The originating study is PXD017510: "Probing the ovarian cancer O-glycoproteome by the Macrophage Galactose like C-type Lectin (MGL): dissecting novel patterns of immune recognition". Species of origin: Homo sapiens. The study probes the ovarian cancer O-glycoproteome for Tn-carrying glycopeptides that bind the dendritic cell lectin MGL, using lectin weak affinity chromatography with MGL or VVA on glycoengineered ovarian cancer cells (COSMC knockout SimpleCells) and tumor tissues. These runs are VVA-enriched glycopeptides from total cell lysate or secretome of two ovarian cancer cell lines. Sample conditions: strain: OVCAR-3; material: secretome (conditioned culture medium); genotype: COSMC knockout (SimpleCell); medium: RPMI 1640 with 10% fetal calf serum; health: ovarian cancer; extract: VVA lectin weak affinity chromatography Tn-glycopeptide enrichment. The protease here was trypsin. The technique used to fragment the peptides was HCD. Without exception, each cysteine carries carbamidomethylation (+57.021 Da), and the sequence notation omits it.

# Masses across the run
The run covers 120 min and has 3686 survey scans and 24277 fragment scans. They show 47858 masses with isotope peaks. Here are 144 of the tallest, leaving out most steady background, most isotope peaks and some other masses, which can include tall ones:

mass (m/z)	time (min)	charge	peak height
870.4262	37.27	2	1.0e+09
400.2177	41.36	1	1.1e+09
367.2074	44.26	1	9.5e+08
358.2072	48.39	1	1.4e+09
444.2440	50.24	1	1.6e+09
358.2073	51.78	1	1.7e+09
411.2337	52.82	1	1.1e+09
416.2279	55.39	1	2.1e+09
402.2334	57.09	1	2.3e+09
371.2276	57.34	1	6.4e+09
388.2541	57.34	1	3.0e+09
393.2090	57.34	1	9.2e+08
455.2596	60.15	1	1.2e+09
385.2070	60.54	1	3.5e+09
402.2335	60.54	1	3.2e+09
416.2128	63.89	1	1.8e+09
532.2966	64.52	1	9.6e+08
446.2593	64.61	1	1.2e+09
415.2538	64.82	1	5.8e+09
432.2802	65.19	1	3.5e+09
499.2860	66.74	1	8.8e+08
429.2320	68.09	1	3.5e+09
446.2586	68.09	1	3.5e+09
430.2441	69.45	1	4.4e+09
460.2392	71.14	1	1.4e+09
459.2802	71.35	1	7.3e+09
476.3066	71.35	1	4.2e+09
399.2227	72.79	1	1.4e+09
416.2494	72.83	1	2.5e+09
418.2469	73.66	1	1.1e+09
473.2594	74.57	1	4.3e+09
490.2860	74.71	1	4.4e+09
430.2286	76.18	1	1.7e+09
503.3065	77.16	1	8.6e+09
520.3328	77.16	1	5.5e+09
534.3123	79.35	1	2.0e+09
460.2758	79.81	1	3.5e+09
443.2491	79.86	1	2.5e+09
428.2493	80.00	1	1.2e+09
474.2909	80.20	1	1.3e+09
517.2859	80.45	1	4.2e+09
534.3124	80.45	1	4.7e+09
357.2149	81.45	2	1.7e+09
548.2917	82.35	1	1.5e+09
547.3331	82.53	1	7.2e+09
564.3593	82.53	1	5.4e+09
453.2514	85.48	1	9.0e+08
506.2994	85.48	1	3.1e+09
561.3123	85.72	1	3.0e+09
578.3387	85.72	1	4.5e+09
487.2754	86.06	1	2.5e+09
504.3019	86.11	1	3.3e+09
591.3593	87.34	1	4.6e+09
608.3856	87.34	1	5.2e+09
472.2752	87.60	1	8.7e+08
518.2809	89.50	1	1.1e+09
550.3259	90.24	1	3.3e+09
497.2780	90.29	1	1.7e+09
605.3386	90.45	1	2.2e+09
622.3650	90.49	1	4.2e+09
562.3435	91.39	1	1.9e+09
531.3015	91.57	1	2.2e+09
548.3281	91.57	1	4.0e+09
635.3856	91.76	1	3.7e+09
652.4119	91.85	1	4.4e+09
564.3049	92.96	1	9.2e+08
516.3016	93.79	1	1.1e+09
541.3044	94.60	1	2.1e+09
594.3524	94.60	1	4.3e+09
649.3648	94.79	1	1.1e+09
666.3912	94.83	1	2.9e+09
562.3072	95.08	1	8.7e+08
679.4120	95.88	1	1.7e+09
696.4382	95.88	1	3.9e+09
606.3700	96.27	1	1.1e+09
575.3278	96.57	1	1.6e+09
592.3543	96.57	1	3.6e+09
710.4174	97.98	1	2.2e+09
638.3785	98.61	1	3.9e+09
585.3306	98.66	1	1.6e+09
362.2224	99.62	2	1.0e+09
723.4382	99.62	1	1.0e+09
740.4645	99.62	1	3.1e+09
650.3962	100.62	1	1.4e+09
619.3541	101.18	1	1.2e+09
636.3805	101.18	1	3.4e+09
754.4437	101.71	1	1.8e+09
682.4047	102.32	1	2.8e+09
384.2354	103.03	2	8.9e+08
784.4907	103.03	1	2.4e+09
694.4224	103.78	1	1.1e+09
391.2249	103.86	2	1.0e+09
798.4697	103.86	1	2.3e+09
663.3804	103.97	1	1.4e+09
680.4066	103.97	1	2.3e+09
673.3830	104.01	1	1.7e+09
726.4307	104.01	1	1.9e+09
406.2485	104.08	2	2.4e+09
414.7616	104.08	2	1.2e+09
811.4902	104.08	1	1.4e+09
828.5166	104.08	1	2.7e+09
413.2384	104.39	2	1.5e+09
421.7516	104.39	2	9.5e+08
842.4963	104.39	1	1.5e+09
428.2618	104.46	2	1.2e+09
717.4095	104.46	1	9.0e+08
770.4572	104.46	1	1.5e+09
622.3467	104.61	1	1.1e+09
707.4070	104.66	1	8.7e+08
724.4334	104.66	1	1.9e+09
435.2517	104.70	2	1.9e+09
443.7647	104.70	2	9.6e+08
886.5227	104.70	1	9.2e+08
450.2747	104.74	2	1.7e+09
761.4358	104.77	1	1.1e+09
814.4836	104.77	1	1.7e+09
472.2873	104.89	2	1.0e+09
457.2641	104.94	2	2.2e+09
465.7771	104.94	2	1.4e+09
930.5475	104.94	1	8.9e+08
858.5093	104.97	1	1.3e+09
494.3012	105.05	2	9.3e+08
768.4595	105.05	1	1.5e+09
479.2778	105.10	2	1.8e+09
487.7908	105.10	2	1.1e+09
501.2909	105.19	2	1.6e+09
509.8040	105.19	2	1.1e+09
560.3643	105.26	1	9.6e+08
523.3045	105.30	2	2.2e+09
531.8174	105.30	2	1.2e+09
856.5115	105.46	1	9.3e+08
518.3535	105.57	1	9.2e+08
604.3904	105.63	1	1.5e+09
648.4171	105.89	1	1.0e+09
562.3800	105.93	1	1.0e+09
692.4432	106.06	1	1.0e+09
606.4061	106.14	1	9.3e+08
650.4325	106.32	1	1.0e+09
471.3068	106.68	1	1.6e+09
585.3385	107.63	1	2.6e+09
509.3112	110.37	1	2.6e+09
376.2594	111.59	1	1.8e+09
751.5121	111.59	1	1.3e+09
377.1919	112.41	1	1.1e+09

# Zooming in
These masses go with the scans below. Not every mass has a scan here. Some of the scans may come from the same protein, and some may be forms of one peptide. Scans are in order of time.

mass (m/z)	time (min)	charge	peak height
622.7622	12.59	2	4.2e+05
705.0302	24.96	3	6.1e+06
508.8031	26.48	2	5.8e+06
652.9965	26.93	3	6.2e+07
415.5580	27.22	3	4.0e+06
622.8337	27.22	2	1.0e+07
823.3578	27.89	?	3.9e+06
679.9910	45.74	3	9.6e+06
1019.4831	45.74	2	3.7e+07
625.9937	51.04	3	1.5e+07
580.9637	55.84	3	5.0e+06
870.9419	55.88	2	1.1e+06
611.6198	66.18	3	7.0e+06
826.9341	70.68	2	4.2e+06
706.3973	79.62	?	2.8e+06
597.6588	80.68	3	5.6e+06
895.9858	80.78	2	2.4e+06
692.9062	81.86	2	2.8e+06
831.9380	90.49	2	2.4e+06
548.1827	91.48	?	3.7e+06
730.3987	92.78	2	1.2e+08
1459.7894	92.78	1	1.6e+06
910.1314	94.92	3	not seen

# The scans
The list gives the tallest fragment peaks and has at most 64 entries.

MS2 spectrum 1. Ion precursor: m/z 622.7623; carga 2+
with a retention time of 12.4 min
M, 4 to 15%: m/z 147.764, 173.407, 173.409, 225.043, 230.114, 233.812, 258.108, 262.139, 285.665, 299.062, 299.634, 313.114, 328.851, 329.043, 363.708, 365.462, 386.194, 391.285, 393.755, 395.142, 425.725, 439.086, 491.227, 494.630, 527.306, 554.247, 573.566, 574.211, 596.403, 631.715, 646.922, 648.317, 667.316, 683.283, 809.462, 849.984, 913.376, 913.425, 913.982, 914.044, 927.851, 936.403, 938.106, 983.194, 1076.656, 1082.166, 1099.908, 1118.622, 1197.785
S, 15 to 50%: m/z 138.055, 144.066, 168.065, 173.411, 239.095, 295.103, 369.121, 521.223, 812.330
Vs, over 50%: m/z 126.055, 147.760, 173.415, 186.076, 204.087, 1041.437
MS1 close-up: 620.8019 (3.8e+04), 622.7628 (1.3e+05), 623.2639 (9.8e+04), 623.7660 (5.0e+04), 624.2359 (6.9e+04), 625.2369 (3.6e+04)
Match: T[Glycan:O-HexNAc1]QEEYEDK
How sure: 0.90
Fragment matches: 262.139 [y(2)+ +DK], 554.247 [y(4)+ +YE], 683.283 [y(5)+ +E], 812.330 [y(6)+ +E], 230.114 [b(2)+ +TQ], 138.055 [oxonium HexNAc fragment], 144.066 [oxonium HexNAc fragment], 168.065 [oxonium HexNAc-2H2O], 186.076 [oxonium HexNAc-H2O], 204.087 [oxonium HexNAc], 521.223 [Y0++], 1041.437 [Y0+], 258.108 [internal QE]

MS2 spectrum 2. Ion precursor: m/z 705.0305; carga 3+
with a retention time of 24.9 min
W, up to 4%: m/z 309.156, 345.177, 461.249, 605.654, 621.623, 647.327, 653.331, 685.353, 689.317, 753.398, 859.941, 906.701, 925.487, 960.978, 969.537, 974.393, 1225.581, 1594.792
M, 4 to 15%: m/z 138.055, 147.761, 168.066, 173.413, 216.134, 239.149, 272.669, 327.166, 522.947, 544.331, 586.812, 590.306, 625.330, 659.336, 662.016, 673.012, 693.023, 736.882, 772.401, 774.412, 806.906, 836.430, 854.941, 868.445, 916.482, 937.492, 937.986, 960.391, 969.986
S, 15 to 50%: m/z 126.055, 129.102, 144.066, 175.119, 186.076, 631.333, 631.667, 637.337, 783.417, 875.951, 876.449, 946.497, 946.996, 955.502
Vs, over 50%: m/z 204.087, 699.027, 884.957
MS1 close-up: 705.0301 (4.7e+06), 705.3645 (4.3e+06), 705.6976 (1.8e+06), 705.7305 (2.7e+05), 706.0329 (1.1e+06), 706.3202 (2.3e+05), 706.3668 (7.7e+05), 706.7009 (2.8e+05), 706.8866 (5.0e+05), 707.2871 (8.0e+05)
Match: ESKPQAGT[HexNAc]ARPQDVNRR
How sure: 0.35
Could also be: none of these [0.65]
Fragment matches: 175.119 [y(1)+ +R], 544.331 [y(4)+ +VNR], 272.669 [y(4)++], 736.882 [y(11)++], 772.401 [y(12)++ +A], 836.430 [y(13)++ +Q], 884.957 [y(14)++ +P], 590.306 [y(14)+++], 662.016 [y(16)+++ +SK], 345.177 [b(3)+ +ESK], 969.986 [b(16)++], 875.951 [y(14)-H2O++], 876.449 [y(14)-NH3++], 327.166 [b(3)-H2O+], 960.978 [b(16)-H2O++], 699.027 [precursor-H2O+++]

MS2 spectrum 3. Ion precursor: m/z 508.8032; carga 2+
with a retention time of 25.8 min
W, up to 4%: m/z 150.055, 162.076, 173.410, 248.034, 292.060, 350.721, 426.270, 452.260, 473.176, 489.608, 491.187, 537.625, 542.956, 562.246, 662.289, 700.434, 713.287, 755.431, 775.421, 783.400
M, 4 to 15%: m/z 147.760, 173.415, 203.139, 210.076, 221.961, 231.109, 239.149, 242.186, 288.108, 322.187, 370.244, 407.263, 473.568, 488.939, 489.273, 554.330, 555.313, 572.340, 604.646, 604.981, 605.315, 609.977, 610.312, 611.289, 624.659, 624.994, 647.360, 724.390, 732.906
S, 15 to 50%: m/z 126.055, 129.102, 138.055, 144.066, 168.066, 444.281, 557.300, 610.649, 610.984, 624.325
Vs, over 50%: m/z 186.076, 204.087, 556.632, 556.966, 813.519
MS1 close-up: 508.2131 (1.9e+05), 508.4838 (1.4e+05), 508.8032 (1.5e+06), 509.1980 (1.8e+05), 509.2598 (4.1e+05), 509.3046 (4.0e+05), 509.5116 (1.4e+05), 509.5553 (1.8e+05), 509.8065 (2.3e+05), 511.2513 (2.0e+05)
Match: IKQPT[Glycan:O-HexNAc1]VK
How sure: 0.90
Fragment matches: 444.281 [y(4)+], 572.340 [y(5)+ +Q], 700.434 [y(6)+ +K], 350.721 [y(6)++], 242.186 [b(2)+ +IK], 370.244 [b(3)+ +Q], 129.102 [y(1)-H2O+], 426.270 [y(4)-H2O+], 554.330 [y(5)-H2O+], 555.313 [y(5)-NH3+], 138.055 [oxonium HexNAc fragment], 144.066 [oxonium HexNAc fragment], 168.066 [oxonium HexNAc-2H2O], 186.076 [oxonium HexNAc-H2O], 204.087 [oxonium HexNAc], 407.263 [Y0++], 813.519 [Y0+]

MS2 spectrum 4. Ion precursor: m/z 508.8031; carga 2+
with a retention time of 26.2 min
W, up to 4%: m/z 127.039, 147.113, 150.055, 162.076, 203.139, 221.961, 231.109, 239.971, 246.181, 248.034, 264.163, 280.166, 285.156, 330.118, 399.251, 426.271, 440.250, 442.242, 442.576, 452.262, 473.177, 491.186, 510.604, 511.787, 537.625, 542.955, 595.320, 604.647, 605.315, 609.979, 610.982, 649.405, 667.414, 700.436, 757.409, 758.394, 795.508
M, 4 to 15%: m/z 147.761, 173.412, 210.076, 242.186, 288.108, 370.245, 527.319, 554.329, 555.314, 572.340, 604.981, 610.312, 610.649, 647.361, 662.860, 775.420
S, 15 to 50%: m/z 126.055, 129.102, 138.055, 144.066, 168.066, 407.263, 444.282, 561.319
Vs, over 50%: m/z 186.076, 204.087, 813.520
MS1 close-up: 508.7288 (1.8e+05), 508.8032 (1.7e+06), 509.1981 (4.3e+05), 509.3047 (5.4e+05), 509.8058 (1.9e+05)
Match: not identified

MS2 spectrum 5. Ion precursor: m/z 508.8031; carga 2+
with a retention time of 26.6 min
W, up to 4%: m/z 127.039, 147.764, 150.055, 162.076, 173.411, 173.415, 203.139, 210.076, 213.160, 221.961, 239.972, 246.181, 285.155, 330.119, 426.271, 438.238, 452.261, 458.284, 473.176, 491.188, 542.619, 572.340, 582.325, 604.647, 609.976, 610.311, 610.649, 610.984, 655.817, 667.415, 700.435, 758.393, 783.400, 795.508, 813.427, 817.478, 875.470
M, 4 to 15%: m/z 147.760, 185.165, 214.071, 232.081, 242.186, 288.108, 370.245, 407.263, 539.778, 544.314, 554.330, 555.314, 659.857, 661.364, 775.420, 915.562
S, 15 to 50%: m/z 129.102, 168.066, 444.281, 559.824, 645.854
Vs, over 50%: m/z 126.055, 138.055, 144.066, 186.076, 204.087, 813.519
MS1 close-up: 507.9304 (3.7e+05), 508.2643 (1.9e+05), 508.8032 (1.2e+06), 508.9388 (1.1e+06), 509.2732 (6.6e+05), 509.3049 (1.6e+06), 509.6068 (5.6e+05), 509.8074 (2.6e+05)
Match: IKQPT[Glycan:O-HexNAc1]VK
How sure: 0.90
Fragment matches: 246.181 [y(2)+ +VK], 444.281 [y(4)+ +PT], 572.340 [y(5)+ +Q], 700.435 [y(6)+ +K], 242.186 [b(2)+ +IK], 370.245 [b(3)+ +Q], 667.415 [b(6)+ +PTV], 129.102 [y(1)-H2O+], 426.271 [y(4)-H2O+], 554.330 [y(5)-H2O+], 555.314 [y(5)-NH3+], 138.055 [oxonium HexNAc fragment], 144.066 [oxonium HexNAc fragment], 168.066 [oxonium HexNAc-2H2O], 186.076 [oxonium HexNAc-H2O], 204.087 [oxonium HexNAc], 407.263 [Y0++], 813.519 [Y0+]

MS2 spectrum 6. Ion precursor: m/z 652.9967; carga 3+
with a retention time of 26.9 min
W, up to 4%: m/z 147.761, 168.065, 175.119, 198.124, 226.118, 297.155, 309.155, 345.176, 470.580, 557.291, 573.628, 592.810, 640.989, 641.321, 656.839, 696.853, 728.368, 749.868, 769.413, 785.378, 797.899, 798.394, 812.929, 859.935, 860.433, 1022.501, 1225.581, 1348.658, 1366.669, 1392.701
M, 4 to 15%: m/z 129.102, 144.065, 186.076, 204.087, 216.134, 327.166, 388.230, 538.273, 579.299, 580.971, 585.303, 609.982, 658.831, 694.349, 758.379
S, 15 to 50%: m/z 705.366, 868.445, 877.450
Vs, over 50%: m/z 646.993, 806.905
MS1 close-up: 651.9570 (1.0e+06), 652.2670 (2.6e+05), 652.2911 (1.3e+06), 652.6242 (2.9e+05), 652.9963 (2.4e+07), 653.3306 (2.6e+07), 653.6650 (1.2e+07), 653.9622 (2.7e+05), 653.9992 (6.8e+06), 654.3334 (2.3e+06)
Match: ESKPQAGT[HexNAc]ARPQDVNR
How sure: 0.35
Could also be: none of these [0.65]
Fragment matches: 175.119 [y(1)+ +R], 388.230 [y(3)+ +VN], 728.368 [y(6)+ +PQD], 658.831 [y(10)++], 694.349 [y(11)++ +A], 758.379 [y(12)++ +Q], 806.905 [y(13)++ +P], 538.273 [y(13)+++], 580.971 [y(14)+++ +K], 609.982 [y(15)+++ +S], 345.176 [b(3)+ +ESK], 641.321 [b(6)+ +PQA], 785.378 [b(13)++], 749.868 [y(12)-NH3++], 797.899 [y(13)-H2O++], 798.394 [y(13)-NH3++], 327.166 [b(3)-H2O+], 646.993 [precursor-H2O+++], 198.124 [internal PQ-CO], 216.134 [internal SK], 226.118 [internal PQ], 297.155 [internal PQA]

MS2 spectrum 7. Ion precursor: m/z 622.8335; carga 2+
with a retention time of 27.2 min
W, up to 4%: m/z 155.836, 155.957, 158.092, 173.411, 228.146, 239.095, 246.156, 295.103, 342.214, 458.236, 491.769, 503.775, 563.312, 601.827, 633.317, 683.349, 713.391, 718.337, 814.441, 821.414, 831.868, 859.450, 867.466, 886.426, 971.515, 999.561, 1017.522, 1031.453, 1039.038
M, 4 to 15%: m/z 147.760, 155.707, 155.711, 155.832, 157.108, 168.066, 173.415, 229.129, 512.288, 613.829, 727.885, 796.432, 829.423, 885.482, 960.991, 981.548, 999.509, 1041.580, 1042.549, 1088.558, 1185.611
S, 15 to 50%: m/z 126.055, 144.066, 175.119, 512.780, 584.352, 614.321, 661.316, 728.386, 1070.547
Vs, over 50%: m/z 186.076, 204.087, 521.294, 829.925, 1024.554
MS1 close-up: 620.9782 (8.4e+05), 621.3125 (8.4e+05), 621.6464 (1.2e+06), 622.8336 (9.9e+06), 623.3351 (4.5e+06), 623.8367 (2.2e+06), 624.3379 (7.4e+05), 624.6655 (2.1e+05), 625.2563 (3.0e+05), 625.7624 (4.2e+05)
Match: RAT[HexNAc]EGPALAR
How sure: 0.85
Could also be: none of these [0.15]
Fragment matches: 175.119 [y(1)+ +R], 246.156 [y(2)+ +A], 584.352 [y(6)+], 713.391 [y(7)+ +E], 1017.522 [y(8)+ +T[HexNAc]], 1088.558 [y(9)+ +A], 228.146 [b(2)+ +RA], 661.316 [b(4)+ +T[HexNAc]E], 718.337 [b(5)+ +G], 886.426 [b(7)+ +PA], 999.509 [b(8)+ +L], 1070.547 [b(9)+ +A], 157.108 [y(1)-H2O+], 158.092 [y(1)-NH3+], 229.129 [y(2)-NH3+], 342.214 [y(3)-NH3+], 633.317 [a(4)+], 971.515 [a(8)+], 1042.549 [a(9)+], 613.829 [precursor-H2O++], 614.321 [precursor-NH3++]

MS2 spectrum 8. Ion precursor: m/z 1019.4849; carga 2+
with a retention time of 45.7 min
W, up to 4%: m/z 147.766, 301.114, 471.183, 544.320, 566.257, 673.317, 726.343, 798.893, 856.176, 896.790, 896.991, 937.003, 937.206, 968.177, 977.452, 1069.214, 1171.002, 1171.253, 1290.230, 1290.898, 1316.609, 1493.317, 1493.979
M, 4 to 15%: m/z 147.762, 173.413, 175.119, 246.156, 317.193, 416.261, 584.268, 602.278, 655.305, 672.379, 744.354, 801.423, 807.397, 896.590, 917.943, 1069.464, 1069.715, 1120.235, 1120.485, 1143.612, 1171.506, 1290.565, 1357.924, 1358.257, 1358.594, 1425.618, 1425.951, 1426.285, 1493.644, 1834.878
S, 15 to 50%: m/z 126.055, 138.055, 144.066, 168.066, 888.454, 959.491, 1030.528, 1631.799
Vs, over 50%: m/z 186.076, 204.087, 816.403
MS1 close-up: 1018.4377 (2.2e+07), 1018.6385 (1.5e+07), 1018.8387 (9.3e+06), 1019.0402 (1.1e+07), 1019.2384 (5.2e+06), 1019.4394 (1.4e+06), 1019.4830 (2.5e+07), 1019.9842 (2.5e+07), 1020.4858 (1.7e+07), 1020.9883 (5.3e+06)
Match: GQDS[HexNAc]T[HexNAc]IAASEQQVAAR
How sure: 0.90
Fragment matches: 175.119 [y(1)+ +R], 246.156 [y(2)+ +A], 317.193 [y(3)+ +A], 416.261 [y(4)+ +V], 544.320 [y(5)+ +Q], 672.379 [y(6)+ +Q], 801.423 [y(7)+ +E], 888.454 [y(8)+ +S], 959.491 [y(9)+ +A], 1030.528 [y(10)+ +A], 1143.612 [y(11)+ +I], 301.114 [b(3)+ +GQD], 1834.878 [y(14)-H2O+], 917.943 [y(14)-H2O++]

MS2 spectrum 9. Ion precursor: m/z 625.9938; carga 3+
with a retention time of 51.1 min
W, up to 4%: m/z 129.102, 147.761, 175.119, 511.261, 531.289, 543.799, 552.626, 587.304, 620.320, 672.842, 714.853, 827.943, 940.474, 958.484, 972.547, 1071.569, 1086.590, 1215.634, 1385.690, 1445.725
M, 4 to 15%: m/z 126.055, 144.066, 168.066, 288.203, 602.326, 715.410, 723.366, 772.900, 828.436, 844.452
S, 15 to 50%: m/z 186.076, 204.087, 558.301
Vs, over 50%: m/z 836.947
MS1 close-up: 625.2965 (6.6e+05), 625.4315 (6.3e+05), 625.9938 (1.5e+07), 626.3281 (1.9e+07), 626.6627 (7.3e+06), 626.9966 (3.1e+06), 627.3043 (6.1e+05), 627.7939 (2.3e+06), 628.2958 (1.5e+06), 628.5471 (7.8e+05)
Match: unassigned

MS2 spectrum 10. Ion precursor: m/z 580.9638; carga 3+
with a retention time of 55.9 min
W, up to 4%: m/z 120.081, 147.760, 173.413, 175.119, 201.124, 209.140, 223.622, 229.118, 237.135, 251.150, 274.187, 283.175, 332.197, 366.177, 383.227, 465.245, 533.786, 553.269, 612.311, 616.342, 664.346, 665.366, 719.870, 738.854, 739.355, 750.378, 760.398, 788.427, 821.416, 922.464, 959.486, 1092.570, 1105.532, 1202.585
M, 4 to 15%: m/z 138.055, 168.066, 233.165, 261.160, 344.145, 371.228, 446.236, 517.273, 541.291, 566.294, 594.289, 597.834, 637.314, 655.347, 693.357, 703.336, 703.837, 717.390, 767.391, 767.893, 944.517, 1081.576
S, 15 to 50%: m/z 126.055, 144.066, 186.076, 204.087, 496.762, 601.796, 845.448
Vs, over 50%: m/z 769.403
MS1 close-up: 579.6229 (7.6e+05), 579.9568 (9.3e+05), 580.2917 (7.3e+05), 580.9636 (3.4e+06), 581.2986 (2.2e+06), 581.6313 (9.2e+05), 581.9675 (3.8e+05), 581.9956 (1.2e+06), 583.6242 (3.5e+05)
Match: VEDLHVGATVAPSSR with O-linked sugar of composition HexNAc1 (+203.079 Da) (unlocalised)
How sure: 0.90
Fragment matches: 175.119 [y(1)+ +R], 446.236 [y(4)+ +PSS], 223.622 [y(4)++], 517.273 [y(5)+ +A], 616.342 [y(6)+ +V], 717.390 [y(7)+ +T], 788.427 [y(8)+ +A], 845.448 [y(9)+ +G], 944.517 [y(10)+ +V], 1081.576 [y(11)+ +H], 541.291 [y(11)++], 597.834 [y(12)++ +L], 655.347 [y(13)++ +D], 719.870 [y(14)++ +E], 229.118 [b(2)+ +VE], 344.145 [b(3)+ +D], 594.289 [b(5)+ +LH], 693.357 [b(6)+ +V], 750.378 [b(7)+ +G], 821.416 [b(8)+ +A], 922.464 [b(9)+ +T], 1092.570 [b(11)+ +VA], 201.124 [a(2)+], 566.294 [a(5)+], 665.366 [a(6)+], 138.055 [oxonium HexNAc fragment], 144.066 [oxonium HexNAc fragment], 168.066 [oxonium HexNAc-2H2O], 186.076 [oxonium HexNAc-H2O], 204.087 [oxonium HexNAc], 769.403 [Y0++], 209.140 [internal HV-CO], 237.135 [internal HV], 251.150 [internal LH], 366.177 [internal DLH], 465.245 [internal DLHV]

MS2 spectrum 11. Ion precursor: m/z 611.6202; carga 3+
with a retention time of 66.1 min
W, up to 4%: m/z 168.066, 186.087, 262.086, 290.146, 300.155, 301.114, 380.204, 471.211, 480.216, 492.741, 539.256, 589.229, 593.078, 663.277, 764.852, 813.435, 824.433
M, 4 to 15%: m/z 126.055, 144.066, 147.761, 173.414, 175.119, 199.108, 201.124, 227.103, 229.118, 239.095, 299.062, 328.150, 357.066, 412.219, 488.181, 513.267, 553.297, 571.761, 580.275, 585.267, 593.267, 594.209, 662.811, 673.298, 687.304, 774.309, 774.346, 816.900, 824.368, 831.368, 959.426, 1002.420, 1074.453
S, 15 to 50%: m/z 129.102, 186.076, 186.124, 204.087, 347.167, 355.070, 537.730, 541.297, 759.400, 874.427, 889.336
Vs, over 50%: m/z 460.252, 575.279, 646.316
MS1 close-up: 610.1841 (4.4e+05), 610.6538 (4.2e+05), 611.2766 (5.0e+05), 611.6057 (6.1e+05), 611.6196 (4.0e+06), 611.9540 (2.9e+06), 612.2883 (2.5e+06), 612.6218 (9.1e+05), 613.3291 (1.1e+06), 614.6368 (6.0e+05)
Match: GKPETCTGQDLADLGDR
How sure: 0.99
Fragment matches: 175.119 [y(1)+ +R], 290.146 [y(2)+ +D], 347.167 [y(3)+ +G], 460.252 [y(4)+ +L], 575.279 [y(5)+ +D], 646.316 [y(6)+ +A], 759.400 [y(7)+ +L], 380.204 [y(7)++], 874.427 [y(8)+ +D], 824.368 [y(15)++], 186.124 [b(2)+ +GK], 412.219 [b(4)+ +PE], 513.267 [b(5)+ +T], 673.298 [b(6)+ +C], 774.346 [b(7)+ +T], 831.368 [b(8)+ +G], 959.426 [b(9)+ +Q], 480.216 [b(9)++], 1074.453 [b(10)+ +D], 537.730 [b(10)++], 687.304 [b(13)++ +LAD], 492.741 [y(9)-H2O++], 328.150 [b(6)-H2O++], 471.211 [b(9)-H2O++], 585.267 [b(11)-H2O++], 186.087 [internal GQ], 199.108 [internal PE-CO], 201.124 [internal DL-CO], 227.103 [internal PE], 229.118 [internal DL], 262.086 [internal TC], 300.155 [internal DLA], 301.114 [internal GQD], 488.181 [internal PETC], 589.229 [internal PETCT]

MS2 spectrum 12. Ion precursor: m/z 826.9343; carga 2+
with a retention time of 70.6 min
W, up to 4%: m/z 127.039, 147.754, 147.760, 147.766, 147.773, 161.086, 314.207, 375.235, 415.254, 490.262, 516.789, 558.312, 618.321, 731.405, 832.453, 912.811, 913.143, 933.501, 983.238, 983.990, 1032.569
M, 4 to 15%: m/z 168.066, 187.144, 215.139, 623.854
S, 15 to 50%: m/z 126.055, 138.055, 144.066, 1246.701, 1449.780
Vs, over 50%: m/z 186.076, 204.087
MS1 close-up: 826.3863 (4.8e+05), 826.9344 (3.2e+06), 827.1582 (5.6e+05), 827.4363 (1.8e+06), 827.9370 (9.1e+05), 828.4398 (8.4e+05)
Match: TIVTTLQDSIR and O-linked sugar of composition HexNAc2 (+406.159 Da), position not fixed by the fragments
How sure: 0.90
Fragment matches: 375.235 [y(3)+ +SIR], 490.262 [y(4)+ +D], 618.321 [y(5)+ +Q], 731.405 [y(6)+ +L], 832.453 [y(7)+ +T], 933.501 [y(8)+ +T], 1032.569 [y(9)+ +V], 516.789 [y(9)++], 215.139 [b(2)+ +TI], 314.207 [b(3)+ +V], 415.254 [b(4)+ +T], 187.144 [a(2)+], 138.055 [oxonium HexNAc fragment], 144.066 [oxonium HexNAc fragment], 168.066 [oxonium HexNAc-2H2O], 186.076 [oxonium HexNAc-H2O], 204.087 [oxonium HexNAc], 623.854 [Y0++], 1246.701 [Y0+], 1449.780 [Y1+]

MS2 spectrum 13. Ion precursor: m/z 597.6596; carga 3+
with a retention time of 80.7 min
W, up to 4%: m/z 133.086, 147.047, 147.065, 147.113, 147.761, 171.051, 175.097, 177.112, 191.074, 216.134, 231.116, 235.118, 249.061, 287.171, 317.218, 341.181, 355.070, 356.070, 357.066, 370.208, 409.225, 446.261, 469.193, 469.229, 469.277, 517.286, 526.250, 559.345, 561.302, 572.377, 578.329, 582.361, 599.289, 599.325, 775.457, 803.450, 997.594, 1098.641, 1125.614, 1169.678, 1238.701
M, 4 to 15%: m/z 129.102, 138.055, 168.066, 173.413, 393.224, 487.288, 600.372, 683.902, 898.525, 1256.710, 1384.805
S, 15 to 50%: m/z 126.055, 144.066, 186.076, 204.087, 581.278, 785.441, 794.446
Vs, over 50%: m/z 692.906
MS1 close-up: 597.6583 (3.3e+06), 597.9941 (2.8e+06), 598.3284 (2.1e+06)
Match: KSATVIPEIEGIK with O-linked sugar of composition HexNAc2 (+406.159 Da) (unlocalised)
How sure: 0.90
Fragment matches: 147.113 [y(1)+ +K], 317.218 [y(3)+ +GI], 446.261 [y(4)+ +E], 559.345 [y(5)+ +I], 785.441 [y(7)+ +PE], 393.224 [y(7)++], 898.525 [y(8)+ +I], 997.594 [y(9)+ +V], 1098.641 [y(10)+ +T], 1169.678 [y(11)+ +A], 1256.710 [y(12)+ +S], 216.134 [b(2)+ +KS], 287.171 [b(3)+ +A], 487.288 [b(5)+ +TV], 600.372 [b(6)+ +I], 1125.614 [b(11)+], 1238.701 [b(12)+ +I], 129.102 [y(1)-H2O+], 370.208 [b(4)-H2O+], 469.277 [b(5)-H2O+], 582.361 [b(6)-H2O+], 572.377 [a(6)+], 138.055 [oxonium HexNAc fragment], 144.066 [oxonium HexNAc fragment], 168.066 [oxonium HexNAc-2H2O], 186.076 [oxonium HexNAc-H2O], 204.087 [oxonium HexNAc], 692.906 [Y0++], 794.446 [Y1++], 1384.805 [Y0+], 469.229 [internal PEIE], 526.250 [internal PEIEG]

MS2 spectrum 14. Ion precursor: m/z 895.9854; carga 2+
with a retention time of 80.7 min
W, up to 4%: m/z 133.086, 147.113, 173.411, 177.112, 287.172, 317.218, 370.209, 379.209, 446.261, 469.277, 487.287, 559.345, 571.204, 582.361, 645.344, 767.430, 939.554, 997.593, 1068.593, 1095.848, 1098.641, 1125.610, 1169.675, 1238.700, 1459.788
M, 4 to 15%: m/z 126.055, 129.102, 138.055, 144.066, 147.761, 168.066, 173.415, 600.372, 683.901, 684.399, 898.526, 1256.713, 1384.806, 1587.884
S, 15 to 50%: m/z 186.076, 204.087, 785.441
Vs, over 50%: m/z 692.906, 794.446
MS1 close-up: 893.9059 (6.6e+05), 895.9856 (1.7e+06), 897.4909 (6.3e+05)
Match: KSATVIPEIEGIK + O-linked sugar of composition HexNAc2 (+406.159 Da) (site open)
How sure: 0.90
Fragment matches: 147.113 [y(1)+ +K], 317.218 [y(3)+ +GI], 446.261 [y(4)+ +E], 559.345 [y(5)+ +I], 785.441 [y(7)+ +PE], 898.526 [y(8)+ +I], 997.593 [y(9)+ +V], 1098.641 [y(10)+ +T], 1169.675 [y(11)+ +A], 1256.713 [y(12)+ +S], 287.172 [b(3)+ +KSA], 487.287 [b(5)+ +TV], 600.372 [b(6)+ +I], 939.554 [b(9)+ +PEI], 1068.593 [b(10)+ +E], 1125.610 [b(11)+ +G], 1238.700 [b(12)+ +I], 129.102 [y(1)-H2O+], 767.430 [y(7)-H2O+], 370.209 [b(4)-H2O+], 469.277 [b(5)-H2O+], 582.361 [b(6)-H2O+], 138.055 [oxonium HexNAc fragment], 144.066 [oxonium HexNAc fragment], 168.066 [oxonium HexNAc-2H2O], 186.076 [oxonium HexNAc-H2O], 204.087 [oxonium HexNAc], 692.906 [Y0++], 794.446 [Y1++], 1384.806 [Y0+], 1587.884 [Y1+]

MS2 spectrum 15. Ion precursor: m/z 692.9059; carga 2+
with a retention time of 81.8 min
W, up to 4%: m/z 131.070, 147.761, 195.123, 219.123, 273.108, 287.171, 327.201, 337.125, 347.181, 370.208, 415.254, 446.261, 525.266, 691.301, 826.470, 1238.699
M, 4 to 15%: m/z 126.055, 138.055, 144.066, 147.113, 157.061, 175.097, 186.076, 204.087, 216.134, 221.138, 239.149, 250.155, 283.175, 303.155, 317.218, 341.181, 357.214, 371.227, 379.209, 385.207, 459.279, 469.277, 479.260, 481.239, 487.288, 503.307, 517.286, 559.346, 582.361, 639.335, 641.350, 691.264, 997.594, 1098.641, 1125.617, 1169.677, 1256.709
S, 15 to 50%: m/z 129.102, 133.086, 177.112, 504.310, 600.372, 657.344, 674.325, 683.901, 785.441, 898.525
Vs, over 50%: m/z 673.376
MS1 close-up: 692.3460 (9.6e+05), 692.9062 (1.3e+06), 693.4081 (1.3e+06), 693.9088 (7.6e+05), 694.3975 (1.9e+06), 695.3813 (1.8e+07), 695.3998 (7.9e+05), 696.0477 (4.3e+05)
Match: KSATVIPEIEGIK
How sure: 0.99
Fragment matches: 147.113 [y(1)+ +K], 317.218 [y(3)+ +GI], 446.261 [y(4)+ +E], 559.346 [y(5)+ +I], 785.441 [y(7)+ +PE], 898.525 [y(8)+ +I], 997.594 [y(9)+ +V], 1098.641 [y(10)+ +T], 1169.677 [y(11)+ +A], 1256.709 [y(12)+ +S], 216.134 [b(2)+ +KS], 287.171 [b(3)+ +A], 487.288 [b(5)+ +TV], 600.372 [b(6)+ +I], 826.470 [b(8)+ +PE], 1125.617 [b(11)+ +IEG], 1238.699 [b(12)+ +I], 129.102 [y(1)-H2O+], 370.208 [b(4)-H2O+], 469.277 [b(5)-H2O+], 582.361 [b(6)-H2O+], 683.901 [precursor-H2O++], 639.335 [internal PEIEGI]

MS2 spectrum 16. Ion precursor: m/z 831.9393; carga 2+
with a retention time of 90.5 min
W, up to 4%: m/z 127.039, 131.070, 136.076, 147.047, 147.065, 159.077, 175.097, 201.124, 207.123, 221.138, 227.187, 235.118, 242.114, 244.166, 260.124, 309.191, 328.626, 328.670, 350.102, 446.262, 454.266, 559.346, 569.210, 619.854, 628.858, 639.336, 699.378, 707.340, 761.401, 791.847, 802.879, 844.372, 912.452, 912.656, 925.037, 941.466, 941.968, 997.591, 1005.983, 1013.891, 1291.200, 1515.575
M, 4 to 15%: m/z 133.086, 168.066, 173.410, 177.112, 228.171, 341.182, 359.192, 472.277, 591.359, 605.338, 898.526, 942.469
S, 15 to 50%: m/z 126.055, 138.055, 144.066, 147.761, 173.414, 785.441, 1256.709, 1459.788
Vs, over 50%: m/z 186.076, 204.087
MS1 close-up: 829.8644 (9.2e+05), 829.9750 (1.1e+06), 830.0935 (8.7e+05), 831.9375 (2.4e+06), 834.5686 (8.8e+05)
Match: SATVIPEIEGIK, carrying O-linked sugar of composition HexNAc2 (+406.159 Da) at an undetermined site
How sure: 0.90
Fragment matches: 446.262 [y(4)+], 559.346 [y(5)+ +I], 785.441 [y(7)+ +PE], 898.526 [y(8)+ +I], 997.591 [y(9)+ +V], 159.077 [b(2)+ +SA], 260.124 [b(3)+ +T], 359.192 [b(4)+ +V], 472.277 [b(5)+ +I], 242.114 [b(3)-H2O+], 341.182 [b(4)-H2O+], 454.266 [b(5)-H2O+], 138.055 [oxonium HexNAc fragment], 144.066 [oxonium HexNAc fragment], 168.066 [oxonium HexNAc-2H2O], 186.076 [oxonium HexNAc-H2O], 204.087 [oxonium HexNAc], 628.858 [Y0++], 1256.709 [Y0+], 1459.788 [Y1+], 201.124 [internal TV], 639.336 [internal PEIEGI]

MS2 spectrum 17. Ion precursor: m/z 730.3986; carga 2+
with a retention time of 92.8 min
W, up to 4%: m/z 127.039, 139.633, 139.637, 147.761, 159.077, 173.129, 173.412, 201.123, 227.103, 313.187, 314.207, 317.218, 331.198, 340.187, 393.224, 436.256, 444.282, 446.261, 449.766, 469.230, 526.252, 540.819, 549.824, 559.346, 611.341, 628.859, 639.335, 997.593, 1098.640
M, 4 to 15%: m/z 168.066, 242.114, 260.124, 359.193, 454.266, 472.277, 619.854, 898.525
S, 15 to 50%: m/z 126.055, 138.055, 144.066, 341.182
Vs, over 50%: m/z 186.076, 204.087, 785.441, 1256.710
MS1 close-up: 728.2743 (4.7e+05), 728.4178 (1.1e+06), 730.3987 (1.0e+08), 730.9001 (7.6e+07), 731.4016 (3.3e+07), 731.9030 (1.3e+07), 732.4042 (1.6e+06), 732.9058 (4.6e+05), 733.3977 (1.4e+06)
Match: SATVIPEIEGIK, carrying O-linked sugar of composition HexNAc1 (+203.079 Da) at an undetermined site
How sure: 0.90
Fragment matches: 317.218 [y(3)+ +GIK], 446.261 [y(4)+ +E], 559.346 [y(5)+ +I], 785.441 [y(7)+ +PE], 393.224 [y(7)++], 898.525 [y(8)+ +I], 449.766 [y(8)++], 997.593 [y(9)+ +V], 1098.640 [y(10)+ +T], 549.824 [y(10)++], 159.077 [b(2)+ +SA], 260.124 [b(3)+ +T], 359.193 [b(4)+ +V], 472.277 [b(5)+ +I], 540.819 [y(10)-H2O++], 242.114 [b(3)-H2O+], 341.182 [b(4)-H2O+], 454.266 [b(5)-H2O+], 331.198 [a(4)+], 444.282 [a(5)+], 138.055 [oxonium HexNAc fragment], 144.066 [oxonium HexNAc fragment], 168.066 [oxonium HexNAc-2H2O], 186.076 [oxonium HexNAc-H2O], 204.087 [oxonium HexNAc], 628.859 [Y0++], 1256.710 [Y0+], 173.129 [internal TV-CO], 201.123 [internal TV], 227.103 [internal PE], 314.207 [internal TVI], 340.187 [internal IPE], 469.230 [internal PEIE], 526.252 [internal PEIEG], 639.335 [internal PEIEGI]

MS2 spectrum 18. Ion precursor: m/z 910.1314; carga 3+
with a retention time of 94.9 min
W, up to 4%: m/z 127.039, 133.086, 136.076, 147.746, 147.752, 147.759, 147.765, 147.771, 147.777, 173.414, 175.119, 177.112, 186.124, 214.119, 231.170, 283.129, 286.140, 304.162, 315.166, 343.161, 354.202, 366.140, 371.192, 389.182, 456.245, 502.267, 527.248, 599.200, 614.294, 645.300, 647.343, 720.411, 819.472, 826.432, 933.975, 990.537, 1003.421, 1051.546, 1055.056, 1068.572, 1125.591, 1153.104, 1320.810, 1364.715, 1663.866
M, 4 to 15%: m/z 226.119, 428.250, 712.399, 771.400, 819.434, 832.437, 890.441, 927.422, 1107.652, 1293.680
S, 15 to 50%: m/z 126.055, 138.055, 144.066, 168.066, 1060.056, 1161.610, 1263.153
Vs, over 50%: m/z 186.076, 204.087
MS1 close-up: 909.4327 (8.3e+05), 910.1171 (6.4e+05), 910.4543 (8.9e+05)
Match: NVET[HexNAc]T[HexNAc]VDEDVLPGKLPETPLR
How sure: 0.35
Could also be: none of these [0.65]
Fragment matches: 175.119 [y(1)+ +R], 712.399 [y(6)+], 1107.652 [y(10)+], 214.119 [b(2)+ +NV], 343.161 [b(3)+ +E], 186.124 [a(2)+], 315.166 [a(3)+]

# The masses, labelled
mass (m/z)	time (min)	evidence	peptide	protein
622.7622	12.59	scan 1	T[Glycan:O-HexNAc1]QEEYEDK	VCAN
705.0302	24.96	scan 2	ESKPQAGT[HexNAc]ARPQDVNRR (only a guess)	IGFBP6, if the peptide is right
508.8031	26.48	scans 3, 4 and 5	IKQPT[Glycan:O-HexNAc1]VK	SPOCK2
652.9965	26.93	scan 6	ESKPQAGT[HexNAc]ARPQDVNR (only a guess)	IGFBP6, if the peptide is right
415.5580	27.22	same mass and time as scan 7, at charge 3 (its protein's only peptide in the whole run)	RAT[HexNAc]EGPALAR	LRP11 (rests on one peptide)
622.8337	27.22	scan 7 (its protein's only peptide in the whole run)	RAT[HexNAc]EGPALAR	LRP11 (rests on one peptide)
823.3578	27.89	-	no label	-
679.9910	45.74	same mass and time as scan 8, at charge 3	GQDS[HexNAc]T[HexNAc]IAASEQQVAAR	VCAN
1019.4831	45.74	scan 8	GQDS[HexNAc]T[HexNAc]IAASEQQVAAR	VCAN
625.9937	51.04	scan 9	no label	-
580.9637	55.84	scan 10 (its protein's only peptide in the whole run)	VEDLHVGATVAPSSR plus O-linked sugar of composition HexNAc1 (+203.079 Da), site not determined	SERPINA5 (rests on one peptide)
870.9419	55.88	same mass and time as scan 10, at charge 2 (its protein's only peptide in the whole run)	VEDLHVGATVAPSSR and O-linked sugar of composition HexNAc1 (+203.079 Da), position not fixed by the fragments	SERPINA5 (rests on one peptide)
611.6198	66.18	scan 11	GKPETCTGQDLADLGDR	SPOCK2
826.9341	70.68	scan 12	TIVTTLQDSIR and O-linked sugar of composition HexNAc2 (+406.159 Da), position not fixed by the fragments	THBS1
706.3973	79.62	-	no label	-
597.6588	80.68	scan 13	KSATVIPEIEGIK with O-linked sugar of composition HexNAc2 (+406.159 Da); the site is not settled	VCAN
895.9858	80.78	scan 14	KSATVIPEIEGIK with O-linked sugar of composition HexNAc2 (+406.159 Da) (unlocalised)	VCAN
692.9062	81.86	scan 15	KSATVIPEIEGIK	VCAN
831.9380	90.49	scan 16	SATVIPEIEGIK with O-linked sugar of composition HexNAc2 (+406.159 Da) (unlocalised)	VCAN
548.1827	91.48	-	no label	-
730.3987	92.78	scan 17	SATVIPEIEGIK + O-linked sugar of composition HexNAc1 (+203.079 Da) (site open)	VCAN
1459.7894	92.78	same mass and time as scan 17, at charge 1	SATVIPEIEGIK with O-linked sugar of composition HexNAc1 (+203.079 Da) (unlocalised)	VCAN
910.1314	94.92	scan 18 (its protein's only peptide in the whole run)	NVET[HexNAc]T[HexNAc]VDEDVLPGKLPETPLR (only a guess)	GINM1, if the peptide is right (rests on one peptide)

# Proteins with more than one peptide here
- Scans 1, 8, 13, 14, 15, 16 and 17: 4 peptides of Versican core protein (VCAN, P13611). These scans cover residues 2698-2710, 2747-2754 and 3021-3036 of its 3396 residues.
- Scans 3, 5 and 11: 2 peptides of Testican-2 (SPOCK2, Q92563). These scans cover residues 121-127 and 194-210 of its 424 residues.